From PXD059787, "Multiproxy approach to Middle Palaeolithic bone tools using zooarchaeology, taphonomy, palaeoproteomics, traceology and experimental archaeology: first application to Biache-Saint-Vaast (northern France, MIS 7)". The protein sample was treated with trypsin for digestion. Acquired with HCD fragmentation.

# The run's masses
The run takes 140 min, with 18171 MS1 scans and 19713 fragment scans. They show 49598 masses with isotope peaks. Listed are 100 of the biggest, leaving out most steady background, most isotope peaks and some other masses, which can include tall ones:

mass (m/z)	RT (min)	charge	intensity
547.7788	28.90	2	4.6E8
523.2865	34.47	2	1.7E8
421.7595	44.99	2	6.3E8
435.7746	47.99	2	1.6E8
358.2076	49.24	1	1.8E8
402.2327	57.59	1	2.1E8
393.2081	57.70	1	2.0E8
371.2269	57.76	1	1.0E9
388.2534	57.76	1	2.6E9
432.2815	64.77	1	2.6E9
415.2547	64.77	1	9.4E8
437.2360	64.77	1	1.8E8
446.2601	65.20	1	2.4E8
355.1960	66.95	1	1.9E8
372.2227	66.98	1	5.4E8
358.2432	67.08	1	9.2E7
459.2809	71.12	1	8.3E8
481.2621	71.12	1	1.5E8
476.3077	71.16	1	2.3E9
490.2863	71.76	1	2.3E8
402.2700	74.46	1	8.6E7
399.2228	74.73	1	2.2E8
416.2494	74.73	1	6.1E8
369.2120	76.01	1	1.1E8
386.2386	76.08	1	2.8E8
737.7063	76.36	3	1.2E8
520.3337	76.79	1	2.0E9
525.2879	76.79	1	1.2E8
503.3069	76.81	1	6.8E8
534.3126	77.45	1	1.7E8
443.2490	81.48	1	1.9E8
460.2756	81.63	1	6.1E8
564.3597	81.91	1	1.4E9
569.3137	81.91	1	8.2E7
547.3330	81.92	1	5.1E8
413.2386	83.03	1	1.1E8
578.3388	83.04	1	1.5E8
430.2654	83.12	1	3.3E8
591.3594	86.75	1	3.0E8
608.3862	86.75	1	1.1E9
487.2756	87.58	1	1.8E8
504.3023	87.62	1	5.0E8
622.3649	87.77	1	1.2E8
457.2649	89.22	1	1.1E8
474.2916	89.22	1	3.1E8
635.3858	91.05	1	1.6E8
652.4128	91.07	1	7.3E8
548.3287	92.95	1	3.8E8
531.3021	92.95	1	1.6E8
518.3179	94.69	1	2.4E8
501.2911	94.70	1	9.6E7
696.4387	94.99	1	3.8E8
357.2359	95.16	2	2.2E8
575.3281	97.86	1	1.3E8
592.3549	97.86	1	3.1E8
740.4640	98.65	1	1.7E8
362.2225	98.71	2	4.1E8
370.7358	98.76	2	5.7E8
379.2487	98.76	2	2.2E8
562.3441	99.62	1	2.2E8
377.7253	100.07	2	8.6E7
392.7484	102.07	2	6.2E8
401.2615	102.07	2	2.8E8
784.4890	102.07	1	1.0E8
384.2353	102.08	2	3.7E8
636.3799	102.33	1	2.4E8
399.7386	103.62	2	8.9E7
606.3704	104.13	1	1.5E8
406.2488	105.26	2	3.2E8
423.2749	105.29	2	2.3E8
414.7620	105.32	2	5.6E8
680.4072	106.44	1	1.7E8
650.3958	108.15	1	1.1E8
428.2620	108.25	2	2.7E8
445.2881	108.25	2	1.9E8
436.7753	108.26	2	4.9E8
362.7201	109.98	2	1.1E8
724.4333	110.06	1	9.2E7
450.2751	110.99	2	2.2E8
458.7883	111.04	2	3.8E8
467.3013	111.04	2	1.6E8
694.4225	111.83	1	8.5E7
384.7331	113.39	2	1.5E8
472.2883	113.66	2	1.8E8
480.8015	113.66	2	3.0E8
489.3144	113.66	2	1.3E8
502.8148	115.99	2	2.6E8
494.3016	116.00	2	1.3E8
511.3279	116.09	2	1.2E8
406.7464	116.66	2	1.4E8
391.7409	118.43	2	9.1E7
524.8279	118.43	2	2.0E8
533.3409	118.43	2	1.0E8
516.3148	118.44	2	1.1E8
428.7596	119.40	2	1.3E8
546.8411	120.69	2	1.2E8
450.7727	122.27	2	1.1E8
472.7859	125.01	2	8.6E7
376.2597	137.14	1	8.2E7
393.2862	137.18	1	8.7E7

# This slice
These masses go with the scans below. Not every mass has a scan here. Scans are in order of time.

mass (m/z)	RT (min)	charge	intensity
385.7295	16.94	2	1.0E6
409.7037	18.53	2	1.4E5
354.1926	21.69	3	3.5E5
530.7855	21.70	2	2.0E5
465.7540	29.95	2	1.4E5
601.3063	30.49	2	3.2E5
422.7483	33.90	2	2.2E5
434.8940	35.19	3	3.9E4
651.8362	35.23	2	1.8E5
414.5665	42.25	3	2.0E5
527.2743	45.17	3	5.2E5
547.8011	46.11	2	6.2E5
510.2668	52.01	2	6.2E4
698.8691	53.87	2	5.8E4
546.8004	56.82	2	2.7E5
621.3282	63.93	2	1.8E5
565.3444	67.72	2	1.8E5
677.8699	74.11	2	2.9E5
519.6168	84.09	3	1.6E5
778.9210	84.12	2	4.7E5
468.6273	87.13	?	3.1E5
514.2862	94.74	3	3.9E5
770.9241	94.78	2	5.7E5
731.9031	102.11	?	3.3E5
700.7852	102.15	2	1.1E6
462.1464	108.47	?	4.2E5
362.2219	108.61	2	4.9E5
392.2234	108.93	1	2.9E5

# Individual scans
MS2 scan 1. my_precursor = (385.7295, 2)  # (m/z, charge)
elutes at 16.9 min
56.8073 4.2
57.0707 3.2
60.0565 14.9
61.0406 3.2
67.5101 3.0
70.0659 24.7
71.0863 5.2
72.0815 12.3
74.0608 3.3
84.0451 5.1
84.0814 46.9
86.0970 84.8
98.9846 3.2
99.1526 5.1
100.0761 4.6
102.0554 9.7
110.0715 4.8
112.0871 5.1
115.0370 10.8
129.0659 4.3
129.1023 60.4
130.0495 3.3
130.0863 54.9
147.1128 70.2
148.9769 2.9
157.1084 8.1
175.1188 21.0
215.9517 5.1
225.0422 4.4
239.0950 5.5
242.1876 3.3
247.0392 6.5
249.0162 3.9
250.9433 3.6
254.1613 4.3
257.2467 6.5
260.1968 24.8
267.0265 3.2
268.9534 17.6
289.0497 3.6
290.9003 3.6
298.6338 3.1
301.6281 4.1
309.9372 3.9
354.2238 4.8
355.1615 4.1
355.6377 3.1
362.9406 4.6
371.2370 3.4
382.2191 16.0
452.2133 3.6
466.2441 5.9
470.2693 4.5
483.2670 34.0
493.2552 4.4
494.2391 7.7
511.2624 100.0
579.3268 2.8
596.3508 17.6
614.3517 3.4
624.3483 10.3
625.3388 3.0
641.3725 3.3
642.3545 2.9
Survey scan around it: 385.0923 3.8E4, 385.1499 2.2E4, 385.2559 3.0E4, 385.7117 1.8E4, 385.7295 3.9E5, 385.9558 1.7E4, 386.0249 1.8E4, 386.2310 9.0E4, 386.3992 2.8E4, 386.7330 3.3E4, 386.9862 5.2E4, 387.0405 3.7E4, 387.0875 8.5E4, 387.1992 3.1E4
Hits:
1. RPGAEIK - strong, 95%
Identified fragments:
- 70.0659: Imm-P
- 84.0451: Imm-E-H2O
- 84.0814: Imm-K-NH3
- 86.0970: Imm-L/I
- 102.0554: Imm-E
- 112.0871: Imm-R-NH3
- 129.0659: GA internal
- 129.1023: y1-H2O
- 130.0863: y1-NH3
- 147.1128: y1
- 242.1876: y2-H2O
- 254.1613: b2
- 260.1968: y2
- 354.2238: a4
- 355.1615: PGAE internal
- 382.2191: b4
- 483.2670: a5
- 493.2552: b5-H2O
- 494.2391: b5-NH3
- 511.2624: b5
- 596.3508: a6
- 614.3517: y6
- 624.3483: b6

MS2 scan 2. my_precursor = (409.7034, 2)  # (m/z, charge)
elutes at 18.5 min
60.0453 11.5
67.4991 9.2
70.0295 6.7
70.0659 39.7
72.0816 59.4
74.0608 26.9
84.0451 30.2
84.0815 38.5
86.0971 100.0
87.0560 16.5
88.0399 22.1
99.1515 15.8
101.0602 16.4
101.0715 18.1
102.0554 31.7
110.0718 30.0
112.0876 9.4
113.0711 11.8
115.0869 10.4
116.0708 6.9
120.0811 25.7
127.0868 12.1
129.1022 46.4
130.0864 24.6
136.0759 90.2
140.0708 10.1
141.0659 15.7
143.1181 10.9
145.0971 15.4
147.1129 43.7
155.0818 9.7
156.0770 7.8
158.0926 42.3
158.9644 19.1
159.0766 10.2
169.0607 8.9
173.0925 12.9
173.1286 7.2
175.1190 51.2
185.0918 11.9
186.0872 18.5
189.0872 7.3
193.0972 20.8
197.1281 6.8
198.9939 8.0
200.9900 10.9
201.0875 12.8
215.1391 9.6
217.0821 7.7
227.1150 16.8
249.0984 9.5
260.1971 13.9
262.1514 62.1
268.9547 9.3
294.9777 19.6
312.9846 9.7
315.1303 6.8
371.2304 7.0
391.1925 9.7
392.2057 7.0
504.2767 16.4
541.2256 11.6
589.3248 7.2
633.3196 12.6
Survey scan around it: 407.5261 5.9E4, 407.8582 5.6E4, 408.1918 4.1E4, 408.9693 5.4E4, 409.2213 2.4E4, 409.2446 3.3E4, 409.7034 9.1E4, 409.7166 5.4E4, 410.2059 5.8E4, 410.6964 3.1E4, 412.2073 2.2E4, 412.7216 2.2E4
Hits:
1. NAELESR - very strong, 98%
Identified fragments:
- 60.0453: Imm-S
- 84.0451: Imm-E-H2O
- 86.0971: Imm-L/I
- 87.0560: a1
- 102.0554: Imm-E
- 112.0876: Imm-R-NH3
- 158.0926: a2
- 169.0607: b2-NH3
- 175.1190: y1
- 186.0872: b2
- 262.1514: y2
- 315.1303: b3
- 391.1925: y3
- 504.2767: y4
- 633.3196: y5

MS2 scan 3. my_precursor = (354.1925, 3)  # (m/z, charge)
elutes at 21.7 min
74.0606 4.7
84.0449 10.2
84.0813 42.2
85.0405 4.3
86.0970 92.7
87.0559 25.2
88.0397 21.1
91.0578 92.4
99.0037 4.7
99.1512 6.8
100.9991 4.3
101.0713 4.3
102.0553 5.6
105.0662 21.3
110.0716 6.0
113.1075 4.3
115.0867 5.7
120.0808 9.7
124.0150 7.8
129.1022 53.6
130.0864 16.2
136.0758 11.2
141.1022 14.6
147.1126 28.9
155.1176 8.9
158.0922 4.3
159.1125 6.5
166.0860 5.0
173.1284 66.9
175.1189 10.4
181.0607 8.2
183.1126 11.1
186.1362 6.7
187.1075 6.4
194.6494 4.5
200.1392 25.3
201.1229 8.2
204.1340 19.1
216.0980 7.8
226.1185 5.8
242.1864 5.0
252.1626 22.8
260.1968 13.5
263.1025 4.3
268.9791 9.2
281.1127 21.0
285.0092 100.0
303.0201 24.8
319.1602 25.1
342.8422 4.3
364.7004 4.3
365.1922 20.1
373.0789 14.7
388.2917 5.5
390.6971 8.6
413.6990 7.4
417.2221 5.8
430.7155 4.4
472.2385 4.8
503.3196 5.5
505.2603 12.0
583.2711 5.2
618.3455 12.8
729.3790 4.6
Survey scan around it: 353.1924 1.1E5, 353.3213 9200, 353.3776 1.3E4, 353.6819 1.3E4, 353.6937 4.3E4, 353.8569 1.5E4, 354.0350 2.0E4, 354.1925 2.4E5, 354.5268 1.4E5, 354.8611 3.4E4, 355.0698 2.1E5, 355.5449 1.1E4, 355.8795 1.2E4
Hits:
1. NLSQDDKLK - very strong, 99%
Identified fragments:
- 74.0606: y1(2+)
- 84.0449: Imm-Q-NH3
- 84.0813: Imm-K-NH3
- 86.0970: Imm-L/I
- 87.0559: a1
- 88.0397: Imm-D
- 101.0713: Imm-Q
- 129.1022: y1-H2O
- 130.0864: y1-NH3
- 147.1126: y1
- 186.1362: y3-NH3(2+)
- 194.6494: y3(2+)
- 200.1392: a2
- 242.1864: y2-H2O
- 252.1626: y4(2+)
- 260.1968: y2
- 364.7004: y6-H2O(2+)
- 365.1922: y6-NH3(2+)
- 388.2917: y3
- 417.2221: y7(2+)
- 472.2385: DDKL internal
- 503.3196: y4
- 618.3455: y5
- 729.3790: y6-NH3

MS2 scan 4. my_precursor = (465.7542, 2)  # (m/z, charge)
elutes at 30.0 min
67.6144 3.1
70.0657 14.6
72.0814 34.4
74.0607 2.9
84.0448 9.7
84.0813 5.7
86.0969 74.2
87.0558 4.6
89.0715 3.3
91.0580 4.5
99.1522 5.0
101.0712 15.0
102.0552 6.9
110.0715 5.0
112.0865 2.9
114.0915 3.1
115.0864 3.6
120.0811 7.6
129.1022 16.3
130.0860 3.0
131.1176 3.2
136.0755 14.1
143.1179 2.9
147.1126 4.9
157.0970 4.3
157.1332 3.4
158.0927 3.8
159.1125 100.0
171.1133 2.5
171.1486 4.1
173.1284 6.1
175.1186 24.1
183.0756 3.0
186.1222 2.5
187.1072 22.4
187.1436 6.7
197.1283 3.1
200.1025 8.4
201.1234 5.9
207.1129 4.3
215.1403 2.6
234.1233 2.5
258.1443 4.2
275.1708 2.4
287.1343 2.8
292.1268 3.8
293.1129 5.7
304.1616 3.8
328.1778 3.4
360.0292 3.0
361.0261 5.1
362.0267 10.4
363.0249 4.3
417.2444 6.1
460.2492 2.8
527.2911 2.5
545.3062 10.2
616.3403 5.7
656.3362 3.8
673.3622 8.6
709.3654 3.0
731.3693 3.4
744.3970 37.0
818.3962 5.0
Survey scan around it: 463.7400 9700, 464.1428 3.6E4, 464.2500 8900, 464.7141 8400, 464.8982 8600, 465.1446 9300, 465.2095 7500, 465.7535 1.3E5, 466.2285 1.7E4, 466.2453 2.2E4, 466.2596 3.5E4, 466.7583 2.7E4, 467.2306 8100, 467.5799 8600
Hits:
1. SVAQQLER - very strong, 99%
Identified fragments:
- 72.0814: Imm-V
- 84.0448: Imm-E-H2O
- 86.0969: Imm-L/I
- 101.0712: Imm-Q
- 102.0552: Imm-E
- 112.0865: Imm-R-NH3
- 143.1179: VA-CO internal
- 158.0927: y1-NH3
- 159.1125: a2
- 171.1133: VA internal
- 175.1186: y1
- 187.1072: b2
- 200.1025: AQ internal
- 258.1443: b3
- 287.1343: y2-NH3
- 304.1616: y2
- 328.1778: y5-H2O(2+)
- 417.2444: y3
- 527.2911: y4-H2O
- 545.3062: y4
- 656.3362: y5-NH3
- 673.3622: y5
- 744.3970: y6

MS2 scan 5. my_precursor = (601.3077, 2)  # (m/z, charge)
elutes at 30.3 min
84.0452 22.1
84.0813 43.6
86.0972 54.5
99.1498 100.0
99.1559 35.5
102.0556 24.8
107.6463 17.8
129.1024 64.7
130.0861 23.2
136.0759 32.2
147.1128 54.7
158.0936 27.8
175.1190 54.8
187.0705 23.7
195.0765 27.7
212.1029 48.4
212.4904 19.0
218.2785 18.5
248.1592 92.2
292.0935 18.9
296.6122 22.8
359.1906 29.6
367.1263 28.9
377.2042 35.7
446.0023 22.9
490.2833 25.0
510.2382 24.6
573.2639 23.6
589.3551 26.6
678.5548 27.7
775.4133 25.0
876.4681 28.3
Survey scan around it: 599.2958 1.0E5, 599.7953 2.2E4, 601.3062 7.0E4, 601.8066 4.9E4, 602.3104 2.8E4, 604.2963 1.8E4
Hits:
1. NPNTGEVIETK - very strong, 99%
Identified fragments:
- 84.0452: Imm-E-H2O
- 84.0813: Imm-K-NH3
- 86.0972: Imm-L/I
- 102.0556: Imm-E
- 129.1024: y1-H2O
- 130.0861: y1-NH3
- 147.1128: y1
- 187.0705: GE internal
- 195.0765: b2-NH3
- 212.1029: b2
- 248.1592: y2
- 359.1906: y3-H2O
- 377.2042: y3
- 490.2833: y4
- 589.3551: y5
- 775.4133: y7
- 876.4681: y8

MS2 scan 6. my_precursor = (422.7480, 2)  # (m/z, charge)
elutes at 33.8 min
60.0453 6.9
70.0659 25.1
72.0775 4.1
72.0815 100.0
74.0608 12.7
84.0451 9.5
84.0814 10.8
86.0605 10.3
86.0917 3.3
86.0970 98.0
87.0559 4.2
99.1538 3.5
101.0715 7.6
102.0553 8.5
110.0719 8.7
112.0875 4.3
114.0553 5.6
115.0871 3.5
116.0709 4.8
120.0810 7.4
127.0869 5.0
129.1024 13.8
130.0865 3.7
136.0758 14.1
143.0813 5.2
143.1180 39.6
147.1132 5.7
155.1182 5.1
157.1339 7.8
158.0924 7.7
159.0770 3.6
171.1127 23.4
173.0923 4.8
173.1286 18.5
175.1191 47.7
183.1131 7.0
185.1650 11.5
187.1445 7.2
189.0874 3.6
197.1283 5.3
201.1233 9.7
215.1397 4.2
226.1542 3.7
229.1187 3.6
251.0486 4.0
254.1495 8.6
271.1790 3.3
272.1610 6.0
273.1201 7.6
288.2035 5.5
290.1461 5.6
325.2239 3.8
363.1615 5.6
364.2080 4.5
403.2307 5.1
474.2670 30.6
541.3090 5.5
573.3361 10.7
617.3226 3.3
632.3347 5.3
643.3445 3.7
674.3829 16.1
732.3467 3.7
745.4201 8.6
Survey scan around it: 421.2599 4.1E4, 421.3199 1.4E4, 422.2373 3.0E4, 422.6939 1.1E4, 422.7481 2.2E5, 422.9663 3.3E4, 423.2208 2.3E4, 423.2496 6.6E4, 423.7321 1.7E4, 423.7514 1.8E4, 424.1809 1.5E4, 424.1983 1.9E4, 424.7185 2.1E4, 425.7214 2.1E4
Hits:
1. VATVAIDR - very strong, 99%
Identified fragments:
- 72.0815: Imm-V
- 74.0608: Imm-T
- 86.0970: Imm-L/I
- 112.0875: Imm-R-NH3
- 143.1180: a2
- 158.0924: y1-NH3
- 171.1127: b2
- 173.0923: AT internal
- 173.1286: TV-CO internal
- 175.1191: y1
- 183.1131: TV-H2O internal
- 201.1233: TV internal
- 229.1187: ID internal
- 254.1495: b3-H2O
- 272.1610: b3
- 273.1201: y2-NH3
- 290.1461: y2
- 364.2080: y7-H2O(2+)
- 403.2307: y3
- 474.2670: y4
- 573.3361: y5
- 674.3829: y6
- 745.4201: y7

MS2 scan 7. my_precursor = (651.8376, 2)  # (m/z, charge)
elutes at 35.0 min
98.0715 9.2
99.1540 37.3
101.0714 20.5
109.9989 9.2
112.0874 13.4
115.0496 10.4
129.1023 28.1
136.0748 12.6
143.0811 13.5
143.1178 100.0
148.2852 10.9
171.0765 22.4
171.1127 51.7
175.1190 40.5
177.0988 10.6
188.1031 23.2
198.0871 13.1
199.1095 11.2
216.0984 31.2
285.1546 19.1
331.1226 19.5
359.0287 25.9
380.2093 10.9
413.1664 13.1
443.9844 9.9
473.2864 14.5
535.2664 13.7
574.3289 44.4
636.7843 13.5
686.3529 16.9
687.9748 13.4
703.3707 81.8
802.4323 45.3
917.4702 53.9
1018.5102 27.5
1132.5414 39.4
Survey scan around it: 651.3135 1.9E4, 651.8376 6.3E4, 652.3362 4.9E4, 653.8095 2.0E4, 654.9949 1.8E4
Hits:
1. AVNTDVETVQAR - very strong, 99%
Identified fragments:
- 101.0714: Imm-Q
- 112.0874: Imm-R-NH3
- 143.1178: a2
- 171.1127: b2
- 175.1190: y1
- 188.1031: NT-CO internal
- 198.0871: NT-H2O internal
- 216.0984: NT internal
- 285.1546: b3
- 331.1226: NTD internal
- 473.2864: y4
- 574.3289: y5
- 686.3529: y6-NH3
- 703.3707: y6
- 802.4323: y7
- 917.4702: y8
- 1018.5102: y9
- 1132.5414: y10

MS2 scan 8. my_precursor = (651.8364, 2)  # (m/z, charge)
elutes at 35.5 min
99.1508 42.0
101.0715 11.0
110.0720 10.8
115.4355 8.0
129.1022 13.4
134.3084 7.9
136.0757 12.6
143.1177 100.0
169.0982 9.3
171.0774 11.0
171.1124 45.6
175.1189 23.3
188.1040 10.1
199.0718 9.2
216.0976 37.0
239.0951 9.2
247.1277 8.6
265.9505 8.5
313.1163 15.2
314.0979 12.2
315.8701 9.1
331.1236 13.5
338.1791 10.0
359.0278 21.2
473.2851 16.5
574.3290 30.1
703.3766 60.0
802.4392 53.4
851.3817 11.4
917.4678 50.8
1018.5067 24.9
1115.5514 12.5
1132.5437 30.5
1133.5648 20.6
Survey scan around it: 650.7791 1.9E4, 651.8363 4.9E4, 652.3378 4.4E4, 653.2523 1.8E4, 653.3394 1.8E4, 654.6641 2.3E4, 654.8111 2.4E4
The same precursor as scan 7. Shared peaks include scan 7's y1, y4, y5, y6, y7, y8, y9 and y10.
Hits:
1. AVNTDVETVQAR - very strong, 99%
Identified fragments:
- 101.0715: Imm-Q
- 143.1177: a2
- 171.1124: b2
- 175.1189: y1
- 188.1040: NT-CO internal
- 216.0976: NT internal
- 313.1163: NTD-H2O internal
- 331.1236: NTD internal
- 473.2851: y4
- 574.3290: y5
- 703.3766: y6
- 802.4392: y7
- 917.4678: y8
- 1018.5067: y9
- 1132.5437: y10

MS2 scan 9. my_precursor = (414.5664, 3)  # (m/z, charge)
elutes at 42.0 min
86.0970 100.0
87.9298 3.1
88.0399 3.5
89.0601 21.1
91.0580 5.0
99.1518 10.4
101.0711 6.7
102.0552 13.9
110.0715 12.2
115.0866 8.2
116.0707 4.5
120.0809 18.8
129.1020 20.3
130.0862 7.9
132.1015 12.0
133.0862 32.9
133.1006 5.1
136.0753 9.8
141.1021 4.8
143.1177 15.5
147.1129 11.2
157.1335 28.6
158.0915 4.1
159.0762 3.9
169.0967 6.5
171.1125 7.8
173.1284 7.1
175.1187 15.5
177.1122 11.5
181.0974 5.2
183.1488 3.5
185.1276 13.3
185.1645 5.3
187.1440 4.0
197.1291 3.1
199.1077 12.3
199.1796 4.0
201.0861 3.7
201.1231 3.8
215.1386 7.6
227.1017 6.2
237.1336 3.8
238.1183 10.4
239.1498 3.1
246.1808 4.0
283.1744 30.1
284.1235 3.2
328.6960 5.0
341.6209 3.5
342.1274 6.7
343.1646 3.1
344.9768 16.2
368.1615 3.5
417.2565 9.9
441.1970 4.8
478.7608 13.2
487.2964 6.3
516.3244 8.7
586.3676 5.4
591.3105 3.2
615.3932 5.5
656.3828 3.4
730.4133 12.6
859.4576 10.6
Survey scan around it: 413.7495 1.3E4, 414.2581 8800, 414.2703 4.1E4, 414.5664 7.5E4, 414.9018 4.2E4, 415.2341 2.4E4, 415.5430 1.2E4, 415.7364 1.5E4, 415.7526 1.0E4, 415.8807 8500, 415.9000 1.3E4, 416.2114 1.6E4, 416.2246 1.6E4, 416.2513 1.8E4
Hits:
1. ALTPEDVVNKR - very strong, 99%
Identified fragments:
- 86.0970: Imm-L/I
- 88.0399: Imm-D
- 102.0552: Imm-E
- 157.1335: a2
- 158.0915: y1-NH3
- 175.1187: y1
- 185.1276: b2
- 342.1274: PED internal
- 417.2565: y3
- 441.1970: PEDV internal
- 478.7608: y8(2+)
- 516.3244: y4
- 615.3932: y5
- 730.4133: y6
- 859.4576: y7

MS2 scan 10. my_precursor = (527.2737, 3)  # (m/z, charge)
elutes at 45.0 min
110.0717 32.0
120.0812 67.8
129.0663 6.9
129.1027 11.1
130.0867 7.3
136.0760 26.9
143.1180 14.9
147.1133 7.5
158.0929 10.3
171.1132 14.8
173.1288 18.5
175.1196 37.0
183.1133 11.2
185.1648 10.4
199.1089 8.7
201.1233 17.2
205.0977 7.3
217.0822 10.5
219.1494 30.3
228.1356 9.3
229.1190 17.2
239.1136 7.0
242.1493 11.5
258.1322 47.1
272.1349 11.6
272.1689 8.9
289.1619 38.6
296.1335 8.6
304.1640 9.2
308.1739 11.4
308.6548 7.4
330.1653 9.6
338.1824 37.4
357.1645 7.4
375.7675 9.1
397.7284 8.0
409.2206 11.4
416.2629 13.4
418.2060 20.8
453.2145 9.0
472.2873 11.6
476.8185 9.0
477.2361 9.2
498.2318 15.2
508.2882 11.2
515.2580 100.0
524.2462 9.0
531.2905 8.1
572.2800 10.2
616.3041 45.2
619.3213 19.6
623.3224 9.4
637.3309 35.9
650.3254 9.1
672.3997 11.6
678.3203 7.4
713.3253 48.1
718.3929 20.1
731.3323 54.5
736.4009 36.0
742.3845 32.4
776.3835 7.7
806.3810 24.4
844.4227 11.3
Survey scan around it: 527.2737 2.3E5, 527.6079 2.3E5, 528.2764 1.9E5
Hits:
1. IGHTVEVLDTPENR - very strong, 99%
Identified fragments:
- 110.0717: Imm-H
- 143.1180: a2
- 158.0929: y1-NH3
- 171.1132: b2
- 173.1288: TV-CO internal
- 175.1196: y1
- 183.1133: TV-H2O internal
- 199.1089: TP internal
- 201.1233: TV internal
- 217.0822: DT internal
- 229.1190: VE internal
- 239.1136: HT internal
- 258.1322: y4(2+)
- 272.1349: y2-NH3
- 289.1619: y2
- 296.1335: GHT internal
- 308.1739: b3
- 308.6548: y5(2+)
- 330.1653: TVE internal
- 338.1824: HTV internal
- 357.1645: y6-H2O(2+)
- 409.2206: b4
- 418.2060: y3
- 498.2318: y4-NH3
- 508.2882: b5
- 515.2580: y4
- 616.3041: y5
- 619.3213: b6-H2O
- 637.3309: b6
- 713.3253: y6-H2O
- 718.3929: b7-H2O
- 731.3323: y6
- 736.4009: b7
- 844.4227: y7

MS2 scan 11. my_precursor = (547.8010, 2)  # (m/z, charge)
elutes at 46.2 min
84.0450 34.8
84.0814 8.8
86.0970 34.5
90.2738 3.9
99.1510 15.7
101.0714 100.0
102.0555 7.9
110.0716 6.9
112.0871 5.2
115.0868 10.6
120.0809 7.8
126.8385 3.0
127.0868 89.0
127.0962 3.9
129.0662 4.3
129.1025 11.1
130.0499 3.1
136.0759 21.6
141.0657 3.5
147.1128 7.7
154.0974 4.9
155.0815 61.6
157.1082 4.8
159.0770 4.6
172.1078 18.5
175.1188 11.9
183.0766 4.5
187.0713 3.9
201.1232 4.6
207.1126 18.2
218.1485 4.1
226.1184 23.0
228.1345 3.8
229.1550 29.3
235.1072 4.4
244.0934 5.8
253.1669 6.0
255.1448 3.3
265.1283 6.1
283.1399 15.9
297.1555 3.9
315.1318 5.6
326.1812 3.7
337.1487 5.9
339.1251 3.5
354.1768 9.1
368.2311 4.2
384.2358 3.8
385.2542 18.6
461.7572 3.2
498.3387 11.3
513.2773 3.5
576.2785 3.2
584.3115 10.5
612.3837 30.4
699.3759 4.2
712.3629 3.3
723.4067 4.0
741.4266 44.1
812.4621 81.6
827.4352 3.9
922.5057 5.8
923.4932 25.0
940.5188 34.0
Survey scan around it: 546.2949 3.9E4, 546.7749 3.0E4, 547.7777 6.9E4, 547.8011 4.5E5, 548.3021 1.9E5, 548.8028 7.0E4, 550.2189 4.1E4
Hits:
1. GPQAENIRPL - very strong, 99%
Identified fragments:
- 84.0450: Imm-E-H2O
- 86.0970: Imm-L/I
- 101.0714: Imm-Q
- 102.0555: Imm-E
- 112.0871: Imm-R-NH3
- 127.0868: a2
- 155.0815: b2
- 226.1184: PQ internal
- 228.1345: NI internal
- 229.1550: y2
- 244.0934: EN internal
- 255.1448: a3
- 265.1283: b3-H2O
- 283.1399: b3
- 297.1555: PQA internal
- 315.1318: AEN internal
- 326.1812: a4
- 337.1487: b4-NH3
- 354.1768: b4
- 368.2311: y3-NH3
- 384.2358: NIR internal
- 385.2542: y3
- 461.7572: y8-H2O(2+)
- 498.3387: y4
- 513.2773: ENIR internal
- 612.3837: y5
- 723.4067: y6-H2O
- 741.4266: y6
- 812.4621: y7
- 922.5057: y8-H2O
- 923.4932: y8-NH3
- 940.5188: y8

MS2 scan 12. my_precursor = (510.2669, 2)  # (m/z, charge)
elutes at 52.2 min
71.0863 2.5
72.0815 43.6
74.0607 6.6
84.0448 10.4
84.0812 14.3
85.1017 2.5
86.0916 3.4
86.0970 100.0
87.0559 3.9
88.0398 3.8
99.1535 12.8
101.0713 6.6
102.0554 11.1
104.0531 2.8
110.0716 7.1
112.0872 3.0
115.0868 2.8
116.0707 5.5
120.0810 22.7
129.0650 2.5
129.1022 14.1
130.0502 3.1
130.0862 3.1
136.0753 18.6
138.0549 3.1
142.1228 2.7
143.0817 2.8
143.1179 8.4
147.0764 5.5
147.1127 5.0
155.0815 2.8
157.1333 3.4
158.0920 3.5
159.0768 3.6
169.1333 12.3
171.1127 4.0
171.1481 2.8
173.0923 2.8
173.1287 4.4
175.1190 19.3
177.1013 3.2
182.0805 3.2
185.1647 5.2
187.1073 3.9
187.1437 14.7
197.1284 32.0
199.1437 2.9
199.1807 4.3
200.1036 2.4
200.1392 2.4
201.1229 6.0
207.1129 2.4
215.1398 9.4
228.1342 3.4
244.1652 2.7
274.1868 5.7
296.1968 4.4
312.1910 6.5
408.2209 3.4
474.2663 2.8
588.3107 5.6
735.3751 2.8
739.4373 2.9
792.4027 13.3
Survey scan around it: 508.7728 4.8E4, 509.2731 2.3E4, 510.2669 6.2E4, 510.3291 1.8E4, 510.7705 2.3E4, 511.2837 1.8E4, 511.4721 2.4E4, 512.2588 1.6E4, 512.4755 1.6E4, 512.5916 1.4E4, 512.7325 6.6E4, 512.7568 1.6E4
Hits:
1. GGIGFNAEVR - very strong, 99%
Identified fragments:
- 72.0815: Imm-V
- 84.0448: Imm-E-H2O
- 86.0970: Imm-L/I
- 87.0559: a2
- 102.0554: Imm-E
- 112.0872: Imm-R-NH3
- 120.0810: Imm-F
- 143.1179: GI-CO internal
- 158.0920: y1-NH3
- 171.1127: GI internal
- 175.1190: y1
- 200.1392: a3
- 228.1342: b3
- 274.1868: y2
- 474.2663: y4
- 588.3107: y5
- 735.3751: y6
- 792.4027: y7

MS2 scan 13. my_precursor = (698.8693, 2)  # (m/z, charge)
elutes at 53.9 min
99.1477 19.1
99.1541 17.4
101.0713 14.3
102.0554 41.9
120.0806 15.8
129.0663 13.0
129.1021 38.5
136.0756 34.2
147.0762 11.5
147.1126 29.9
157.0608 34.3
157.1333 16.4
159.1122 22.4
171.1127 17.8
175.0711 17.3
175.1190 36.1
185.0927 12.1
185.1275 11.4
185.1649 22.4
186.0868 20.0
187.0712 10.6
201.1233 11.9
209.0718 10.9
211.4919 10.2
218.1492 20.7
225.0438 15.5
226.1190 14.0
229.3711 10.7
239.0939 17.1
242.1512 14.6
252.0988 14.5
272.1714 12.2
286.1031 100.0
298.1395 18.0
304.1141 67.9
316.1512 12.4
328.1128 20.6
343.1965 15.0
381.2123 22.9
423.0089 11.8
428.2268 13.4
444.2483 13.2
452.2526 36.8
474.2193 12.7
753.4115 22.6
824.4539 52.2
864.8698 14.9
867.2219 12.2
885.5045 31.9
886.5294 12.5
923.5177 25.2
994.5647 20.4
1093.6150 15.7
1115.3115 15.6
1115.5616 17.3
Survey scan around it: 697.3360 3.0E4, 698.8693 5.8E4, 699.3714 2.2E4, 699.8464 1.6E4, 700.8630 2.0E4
Hits:
1. SSEVAVATTVAYAK - very strong, 99%
Identified fragments:
- 102.0554: Imm-E
- 129.1021: y1-H2O
- 136.0756: Imm-Y
- 147.0762: a2
- 147.1126: y1
- 157.0608: b2-H2O
- 171.1127: VA internal
- 175.0711: b2
- 201.1233: y2-NH3
- 218.1492: y2
- 242.1512: AVA internal
- 286.1031: b3-H2O
- 298.1395: SEV-H2O internal
- 304.1141: b3
- 316.1512: SEV internal
- 343.1965: AVAT internal
- 381.2123: y3
- 452.2526: y4
- 474.2193: b5
- 753.4115: y7
- 824.4539: y8
- 923.5177: y9
- 994.5647: y10
- 1093.6150: y11

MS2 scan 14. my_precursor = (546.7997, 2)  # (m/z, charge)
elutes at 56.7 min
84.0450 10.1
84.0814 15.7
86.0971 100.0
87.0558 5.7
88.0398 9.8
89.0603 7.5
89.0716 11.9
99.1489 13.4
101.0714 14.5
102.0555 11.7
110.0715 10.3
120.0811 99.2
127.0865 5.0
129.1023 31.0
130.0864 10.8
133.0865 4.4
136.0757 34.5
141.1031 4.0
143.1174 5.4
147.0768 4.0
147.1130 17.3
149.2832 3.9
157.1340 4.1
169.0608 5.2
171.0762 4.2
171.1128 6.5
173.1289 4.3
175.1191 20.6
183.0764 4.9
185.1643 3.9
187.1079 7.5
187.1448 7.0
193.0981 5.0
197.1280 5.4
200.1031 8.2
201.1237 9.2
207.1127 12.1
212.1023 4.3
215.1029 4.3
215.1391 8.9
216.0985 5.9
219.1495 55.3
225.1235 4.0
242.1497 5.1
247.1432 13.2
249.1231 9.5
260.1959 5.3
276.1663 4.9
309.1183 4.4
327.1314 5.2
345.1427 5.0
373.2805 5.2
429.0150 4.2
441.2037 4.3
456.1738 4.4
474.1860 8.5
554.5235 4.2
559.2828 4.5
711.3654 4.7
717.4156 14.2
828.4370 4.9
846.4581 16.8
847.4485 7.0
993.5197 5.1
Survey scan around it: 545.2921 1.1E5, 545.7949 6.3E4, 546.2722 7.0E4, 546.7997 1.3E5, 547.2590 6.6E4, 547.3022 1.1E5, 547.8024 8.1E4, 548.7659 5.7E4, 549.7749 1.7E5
Hits:
1. VFESQELIK - very strong, 99%
Identified fragments:
- 84.0450: Imm-E-H2O
- 84.0814: Imm-K-NH3
- 86.0971: Imm-L/I
- 101.0714: Imm-Q
- 102.0555: Imm-E
- 120.0811: Imm-F
- 129.1023: y1-H2O
- 130.0864: y1-NH3
- 147.1130: y1
- 216.0985: SQ internal
- 219.1495: a2
- 247.1432: b2
- 260.1959: y2
- 327.1314: ESQ-H2O internal
- 345.1427: ESQ internal
- 373.2805: y3
- 474.1860: ESQE internal
- 717.4156: y6
- 828.4370: y7-H2O
- 846.4581: y7
- 993.5197: y8

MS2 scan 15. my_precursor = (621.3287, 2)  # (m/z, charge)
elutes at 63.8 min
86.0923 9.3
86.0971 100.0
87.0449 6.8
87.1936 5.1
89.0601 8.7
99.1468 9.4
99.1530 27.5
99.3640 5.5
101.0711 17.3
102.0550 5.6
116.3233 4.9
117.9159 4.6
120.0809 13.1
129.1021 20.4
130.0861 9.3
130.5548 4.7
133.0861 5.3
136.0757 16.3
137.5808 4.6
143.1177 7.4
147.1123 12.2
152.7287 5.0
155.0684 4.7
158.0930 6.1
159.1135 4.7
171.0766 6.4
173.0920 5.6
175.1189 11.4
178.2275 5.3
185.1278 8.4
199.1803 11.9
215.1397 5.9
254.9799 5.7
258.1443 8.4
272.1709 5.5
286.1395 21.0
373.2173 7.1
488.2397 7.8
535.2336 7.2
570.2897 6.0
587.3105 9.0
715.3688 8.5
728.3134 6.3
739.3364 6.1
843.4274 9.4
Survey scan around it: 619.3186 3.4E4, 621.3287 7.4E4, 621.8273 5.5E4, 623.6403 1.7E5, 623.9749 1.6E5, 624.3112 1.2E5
Hits:
1. DGLLQQVDTPR - very strong, 99%
Identified fragments:
- 86.0971: Imm-L/I
- 101.0711: Imm-Q
- 158.0930: y1-NH3
- 175.1189: y1
- 258.1443: a3
- 272.1709: y2
- 286.1395: b3
- 373.2173: y3
- 488.2397: y4
- 570.2897: y5-NH3
- 587.3105: y5
- 715.3688: y6
- 843.4274: y7

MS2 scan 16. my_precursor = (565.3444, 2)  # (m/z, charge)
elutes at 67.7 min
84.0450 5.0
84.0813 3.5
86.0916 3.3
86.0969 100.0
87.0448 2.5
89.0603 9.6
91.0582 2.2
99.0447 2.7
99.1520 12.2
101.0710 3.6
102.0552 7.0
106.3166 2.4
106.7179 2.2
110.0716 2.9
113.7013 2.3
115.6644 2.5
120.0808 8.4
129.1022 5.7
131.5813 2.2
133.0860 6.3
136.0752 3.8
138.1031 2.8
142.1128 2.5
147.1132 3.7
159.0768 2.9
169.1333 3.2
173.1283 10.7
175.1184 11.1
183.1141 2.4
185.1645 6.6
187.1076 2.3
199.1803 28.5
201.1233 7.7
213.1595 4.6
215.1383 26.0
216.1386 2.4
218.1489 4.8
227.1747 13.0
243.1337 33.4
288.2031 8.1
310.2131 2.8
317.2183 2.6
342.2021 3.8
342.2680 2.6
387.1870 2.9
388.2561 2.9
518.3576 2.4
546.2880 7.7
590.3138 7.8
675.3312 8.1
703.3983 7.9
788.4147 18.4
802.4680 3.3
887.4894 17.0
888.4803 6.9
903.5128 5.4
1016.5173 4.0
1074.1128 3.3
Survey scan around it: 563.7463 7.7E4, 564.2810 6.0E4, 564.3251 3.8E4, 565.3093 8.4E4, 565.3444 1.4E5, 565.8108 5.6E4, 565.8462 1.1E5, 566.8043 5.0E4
Hits:
1. LITVISDAVAK - very strong, 99%
Identified fragments:
- 84.0813: Imm-K-NH3
- 86.0969: Imm-L/I
- 129.1022: y1-H2O
- 147.1132: y1
- 199.1803: a2
- 201.1233: y2-NH3
- 218.1489: y2
- 227.1747: b2
- 310.2131: b3-H2O
- 317.2183: y3
- 387.1870: ISDA internal
- 388.2561: y4
- 590.3138: y6
- 703.3983: y7
- 802.4680: y8
- 903.5128: y9
Likely also present: IEVLEEELR, charge 2, m/z 565.31; its peaks: y1 175.1184, b2 243.1337, y2 288.2031, b3 342.2021, y4 546.2880, y5 675.3312, y6 788.4147, y7 887.4894

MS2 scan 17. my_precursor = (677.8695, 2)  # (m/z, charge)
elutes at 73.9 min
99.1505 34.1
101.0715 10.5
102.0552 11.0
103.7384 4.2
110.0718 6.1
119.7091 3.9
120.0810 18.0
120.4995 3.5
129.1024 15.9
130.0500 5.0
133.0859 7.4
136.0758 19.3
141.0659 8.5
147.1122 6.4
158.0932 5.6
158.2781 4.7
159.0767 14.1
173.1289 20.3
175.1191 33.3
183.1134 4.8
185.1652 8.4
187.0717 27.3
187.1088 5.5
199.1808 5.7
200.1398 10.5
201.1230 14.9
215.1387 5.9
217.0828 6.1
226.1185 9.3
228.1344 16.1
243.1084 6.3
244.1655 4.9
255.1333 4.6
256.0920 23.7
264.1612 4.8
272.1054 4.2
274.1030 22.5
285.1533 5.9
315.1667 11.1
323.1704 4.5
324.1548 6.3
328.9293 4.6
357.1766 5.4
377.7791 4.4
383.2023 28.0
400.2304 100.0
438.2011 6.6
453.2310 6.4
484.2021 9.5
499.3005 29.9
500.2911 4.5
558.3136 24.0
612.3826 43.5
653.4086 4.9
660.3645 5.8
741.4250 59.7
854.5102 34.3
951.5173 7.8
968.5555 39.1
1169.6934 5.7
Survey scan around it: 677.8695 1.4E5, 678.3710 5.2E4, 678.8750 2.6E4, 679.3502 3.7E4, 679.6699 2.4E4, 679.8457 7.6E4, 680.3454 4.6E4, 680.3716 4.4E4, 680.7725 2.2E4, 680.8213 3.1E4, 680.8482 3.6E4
Hits:
1. GENLSLELVPQR - very strong, 99%
Identified fragments:
- 101.0715: Imm-Q
- 102.0552: Imm-E
- 158.0932: y1-NH3
- 159.0767: a2
- 173.1289: LS-CO internal
- 175.1191: y1
- 183.1134: LS-H2O internal
- 187.0717: b2
- 200.1398: NL-CO internal
- 201.1230: LS internal
- 226.1185: PQ internal
- 228.1344: NL internal
- 315.1667: NLS internal
- 357.1766: ENL internal
- 383.2023: y3-NH3
- 400.2304: y3
- 484.2021: b5-NH3
- 499.3005: y4
- 612.3826: y5
- 741.4250: y6
- 854.5102: y7

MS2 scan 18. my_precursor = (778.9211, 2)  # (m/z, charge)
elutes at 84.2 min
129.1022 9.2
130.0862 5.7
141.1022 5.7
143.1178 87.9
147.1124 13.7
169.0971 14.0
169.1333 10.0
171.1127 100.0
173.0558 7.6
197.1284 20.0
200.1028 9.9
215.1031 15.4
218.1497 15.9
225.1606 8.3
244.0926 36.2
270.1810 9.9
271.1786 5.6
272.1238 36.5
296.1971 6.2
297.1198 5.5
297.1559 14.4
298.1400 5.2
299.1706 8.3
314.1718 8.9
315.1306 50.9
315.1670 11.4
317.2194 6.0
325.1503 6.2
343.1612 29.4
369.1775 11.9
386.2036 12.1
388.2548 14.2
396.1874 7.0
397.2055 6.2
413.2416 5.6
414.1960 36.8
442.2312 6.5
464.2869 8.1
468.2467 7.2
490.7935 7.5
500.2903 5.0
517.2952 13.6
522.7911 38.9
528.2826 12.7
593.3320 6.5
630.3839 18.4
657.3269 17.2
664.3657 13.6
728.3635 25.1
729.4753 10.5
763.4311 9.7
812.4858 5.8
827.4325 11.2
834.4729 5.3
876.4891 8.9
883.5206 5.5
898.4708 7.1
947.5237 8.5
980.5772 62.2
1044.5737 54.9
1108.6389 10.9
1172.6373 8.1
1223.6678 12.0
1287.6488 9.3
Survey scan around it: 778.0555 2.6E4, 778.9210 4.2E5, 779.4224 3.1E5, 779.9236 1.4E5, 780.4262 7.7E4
Hits:
1. AVVDGAPAM[Oxidation]VLEAVAK - very strong, 99%
Identified fragments:
- 129.1022: y1-H2O
- 130.0862: y1-NH3
- 143.1178: a2
- 147.1124: y1
- 171.1127: b2
- 218.1497: y2
- 244.0926: DGA internal
- 270.1810: b3
- 272.1238: VDG internal
- 297.1559: GAPA internal
- 314.1718: VVD internal
- 317.2194: y3
- 343.1612: VDGA internal
- 388.2548: y4
- 413.2416: VLEA internal
- 442.2312: b5
- 490.7935: y10-CH4SO(2+)
- 517.2952: y5
- 522.7911: y10(2+)
- 528.2826: PAM[Oxidation]VL internal
- 630.3839: y6
- 657.3269: PAM[Oxidation]VLE internal
- 812.4858: y8-CH4SO
- 876.4891: y8
- 883.5206: y9-CH4SO
- 947.5237: y9
- 980.5772: y10-CH4SO
- 1044.5737: y10
- 1108.6389: y12-CH4SO
- 1172.6373: y12
- 1223.6678: y13-CH4SO
- 1287.6488: y13

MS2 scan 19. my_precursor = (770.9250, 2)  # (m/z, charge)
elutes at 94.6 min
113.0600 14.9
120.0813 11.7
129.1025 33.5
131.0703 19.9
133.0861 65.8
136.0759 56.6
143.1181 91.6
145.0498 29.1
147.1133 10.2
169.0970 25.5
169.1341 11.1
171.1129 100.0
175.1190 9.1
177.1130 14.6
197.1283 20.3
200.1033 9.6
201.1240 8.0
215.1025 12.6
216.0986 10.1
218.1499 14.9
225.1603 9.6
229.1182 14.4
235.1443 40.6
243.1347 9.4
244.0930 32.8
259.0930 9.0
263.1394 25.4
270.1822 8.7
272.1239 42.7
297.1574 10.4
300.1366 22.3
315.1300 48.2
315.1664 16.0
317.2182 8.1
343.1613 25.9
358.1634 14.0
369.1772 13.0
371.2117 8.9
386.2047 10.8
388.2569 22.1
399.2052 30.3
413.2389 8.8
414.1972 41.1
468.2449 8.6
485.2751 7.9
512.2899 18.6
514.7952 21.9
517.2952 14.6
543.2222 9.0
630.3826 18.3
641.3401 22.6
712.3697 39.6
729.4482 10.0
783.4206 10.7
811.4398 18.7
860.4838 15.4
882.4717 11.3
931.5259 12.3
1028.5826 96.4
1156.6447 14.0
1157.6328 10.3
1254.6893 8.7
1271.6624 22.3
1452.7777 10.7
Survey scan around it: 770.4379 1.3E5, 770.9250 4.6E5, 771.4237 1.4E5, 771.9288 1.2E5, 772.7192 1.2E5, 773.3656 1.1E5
Against scan 18, this peptide measures about 15.99 Da lighter. Shared peaks include that scan's b2, b3, y1, y2, y3, y4, y5 and y6. Moved by the same mass, divided by the ion's charge: scan 18's y8 to 860.4838, y9 to 931.5259, y10 to 1028.5826, y10(2+) to 514.7952, y12 to 1156.6447.
Hits:
1. AVVDGAPAMVLEAVAK - very strong, 99%
Identified fragments:
- 129.1025: y1-H2O
- 143.1181: a2
- 147.1133: y1
- 171.1129: b2
- 201.1240: y2-NH3
- 218.1499: y2
- 244.0930: DGA internal
- 270.1822: b3
- 272.1239: VDG internal
- 297.1574: GAPA internal
- 300.1366: PAM internal
- 317.2182: y3
- 343.1613: VDGA internal
- 388.2569: y4
- 399.2052: PAMV internal
- 413.2389: VLEA internal
- 512.2899: PAMVL internal
- 514.7952: y10(2+)
- 517.2952: y5
- 630.3826: y6
- 729.4482: y7
- 860.4838: y8
- 931.5259: y9
- 1028.5826: y10
- 1156.6447: y12
- 1271.6624: y13
- 1452.7777: y15-NH3

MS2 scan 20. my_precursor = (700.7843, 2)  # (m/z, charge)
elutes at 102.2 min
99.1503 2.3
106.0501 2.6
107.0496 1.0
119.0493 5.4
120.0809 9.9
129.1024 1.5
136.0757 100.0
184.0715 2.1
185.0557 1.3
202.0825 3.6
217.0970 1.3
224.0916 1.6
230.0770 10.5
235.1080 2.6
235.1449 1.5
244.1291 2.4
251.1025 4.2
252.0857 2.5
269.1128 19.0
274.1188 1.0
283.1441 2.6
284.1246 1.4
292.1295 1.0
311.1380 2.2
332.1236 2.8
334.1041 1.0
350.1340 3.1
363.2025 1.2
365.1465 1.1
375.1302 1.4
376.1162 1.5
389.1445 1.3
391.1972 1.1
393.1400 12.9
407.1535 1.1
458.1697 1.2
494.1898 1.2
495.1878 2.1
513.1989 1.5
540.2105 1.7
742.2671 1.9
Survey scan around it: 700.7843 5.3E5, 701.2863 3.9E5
Hits:
1. NDYFSDFSGVYS - very strong, 99%
Identified fragments:
- 106.0501: y1
- 120.0809: Imm-F
- 136.0757: Imm-Y
- 202.0825: a2
- 217.0970: FS-H2O internal
- 230.0770: b2
- 235.1080: FS internal
- 244.1291: SGV internal
- 251.1025: y2-H2O
- 269.1128: y2
- 274.1188: FSG-H2O internal
- 283.1441: YF-CO internal
- 292.1295: FSG internal
- 311.1380: YF internal
- 332.1236: FSD-H2O internal
- 350.1340: FSD internal
- 365.1465: a3
- 375.1302: b3-H2O
- 376.1162: b3-NH3
- 391.1972: FSGV internal
- 393.1400: b3
- 407.1535: DFSG internal
- 513.1989: DYFS internal
- 540.2105: b4
- 742.2671: b6

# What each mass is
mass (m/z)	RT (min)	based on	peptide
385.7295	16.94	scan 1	RPGAEIK
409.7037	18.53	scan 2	NAELESR
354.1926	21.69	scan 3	NLSQDDKLK
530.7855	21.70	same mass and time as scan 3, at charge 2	NLSQDDKLK
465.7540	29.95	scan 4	SVAQQLER
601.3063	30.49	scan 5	NPNTGEVIETK
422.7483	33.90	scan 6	VATVAIDR
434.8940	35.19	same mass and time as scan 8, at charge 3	AVNTDVETVQAR
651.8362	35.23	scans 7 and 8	AVNTDVETVQAR
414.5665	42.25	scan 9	ALTPEDVVNKR
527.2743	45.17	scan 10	IGHTVEVLDTPENR
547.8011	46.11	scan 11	GPQAENIRPL
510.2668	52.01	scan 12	GGIGFNAEVR
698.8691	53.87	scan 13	SSEVAVATTVAYAK
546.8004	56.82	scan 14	VFESQELIK
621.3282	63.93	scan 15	DGLLQQVDTPR
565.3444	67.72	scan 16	LITVISDAVAK
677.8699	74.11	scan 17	GENLSLELVPQR
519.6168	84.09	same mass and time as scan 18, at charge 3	AVVDGAPAM[Oxidation]VLEAVAK
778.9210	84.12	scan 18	AVVDGAPAM[Oxidation]VLEAVAK
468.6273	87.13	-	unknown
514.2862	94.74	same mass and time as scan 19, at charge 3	AVVDGAPAMVLEAVAK
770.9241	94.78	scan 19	AVVDGAPAMVLEAVAK
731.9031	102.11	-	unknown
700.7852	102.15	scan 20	NDYFSDFSGVYS
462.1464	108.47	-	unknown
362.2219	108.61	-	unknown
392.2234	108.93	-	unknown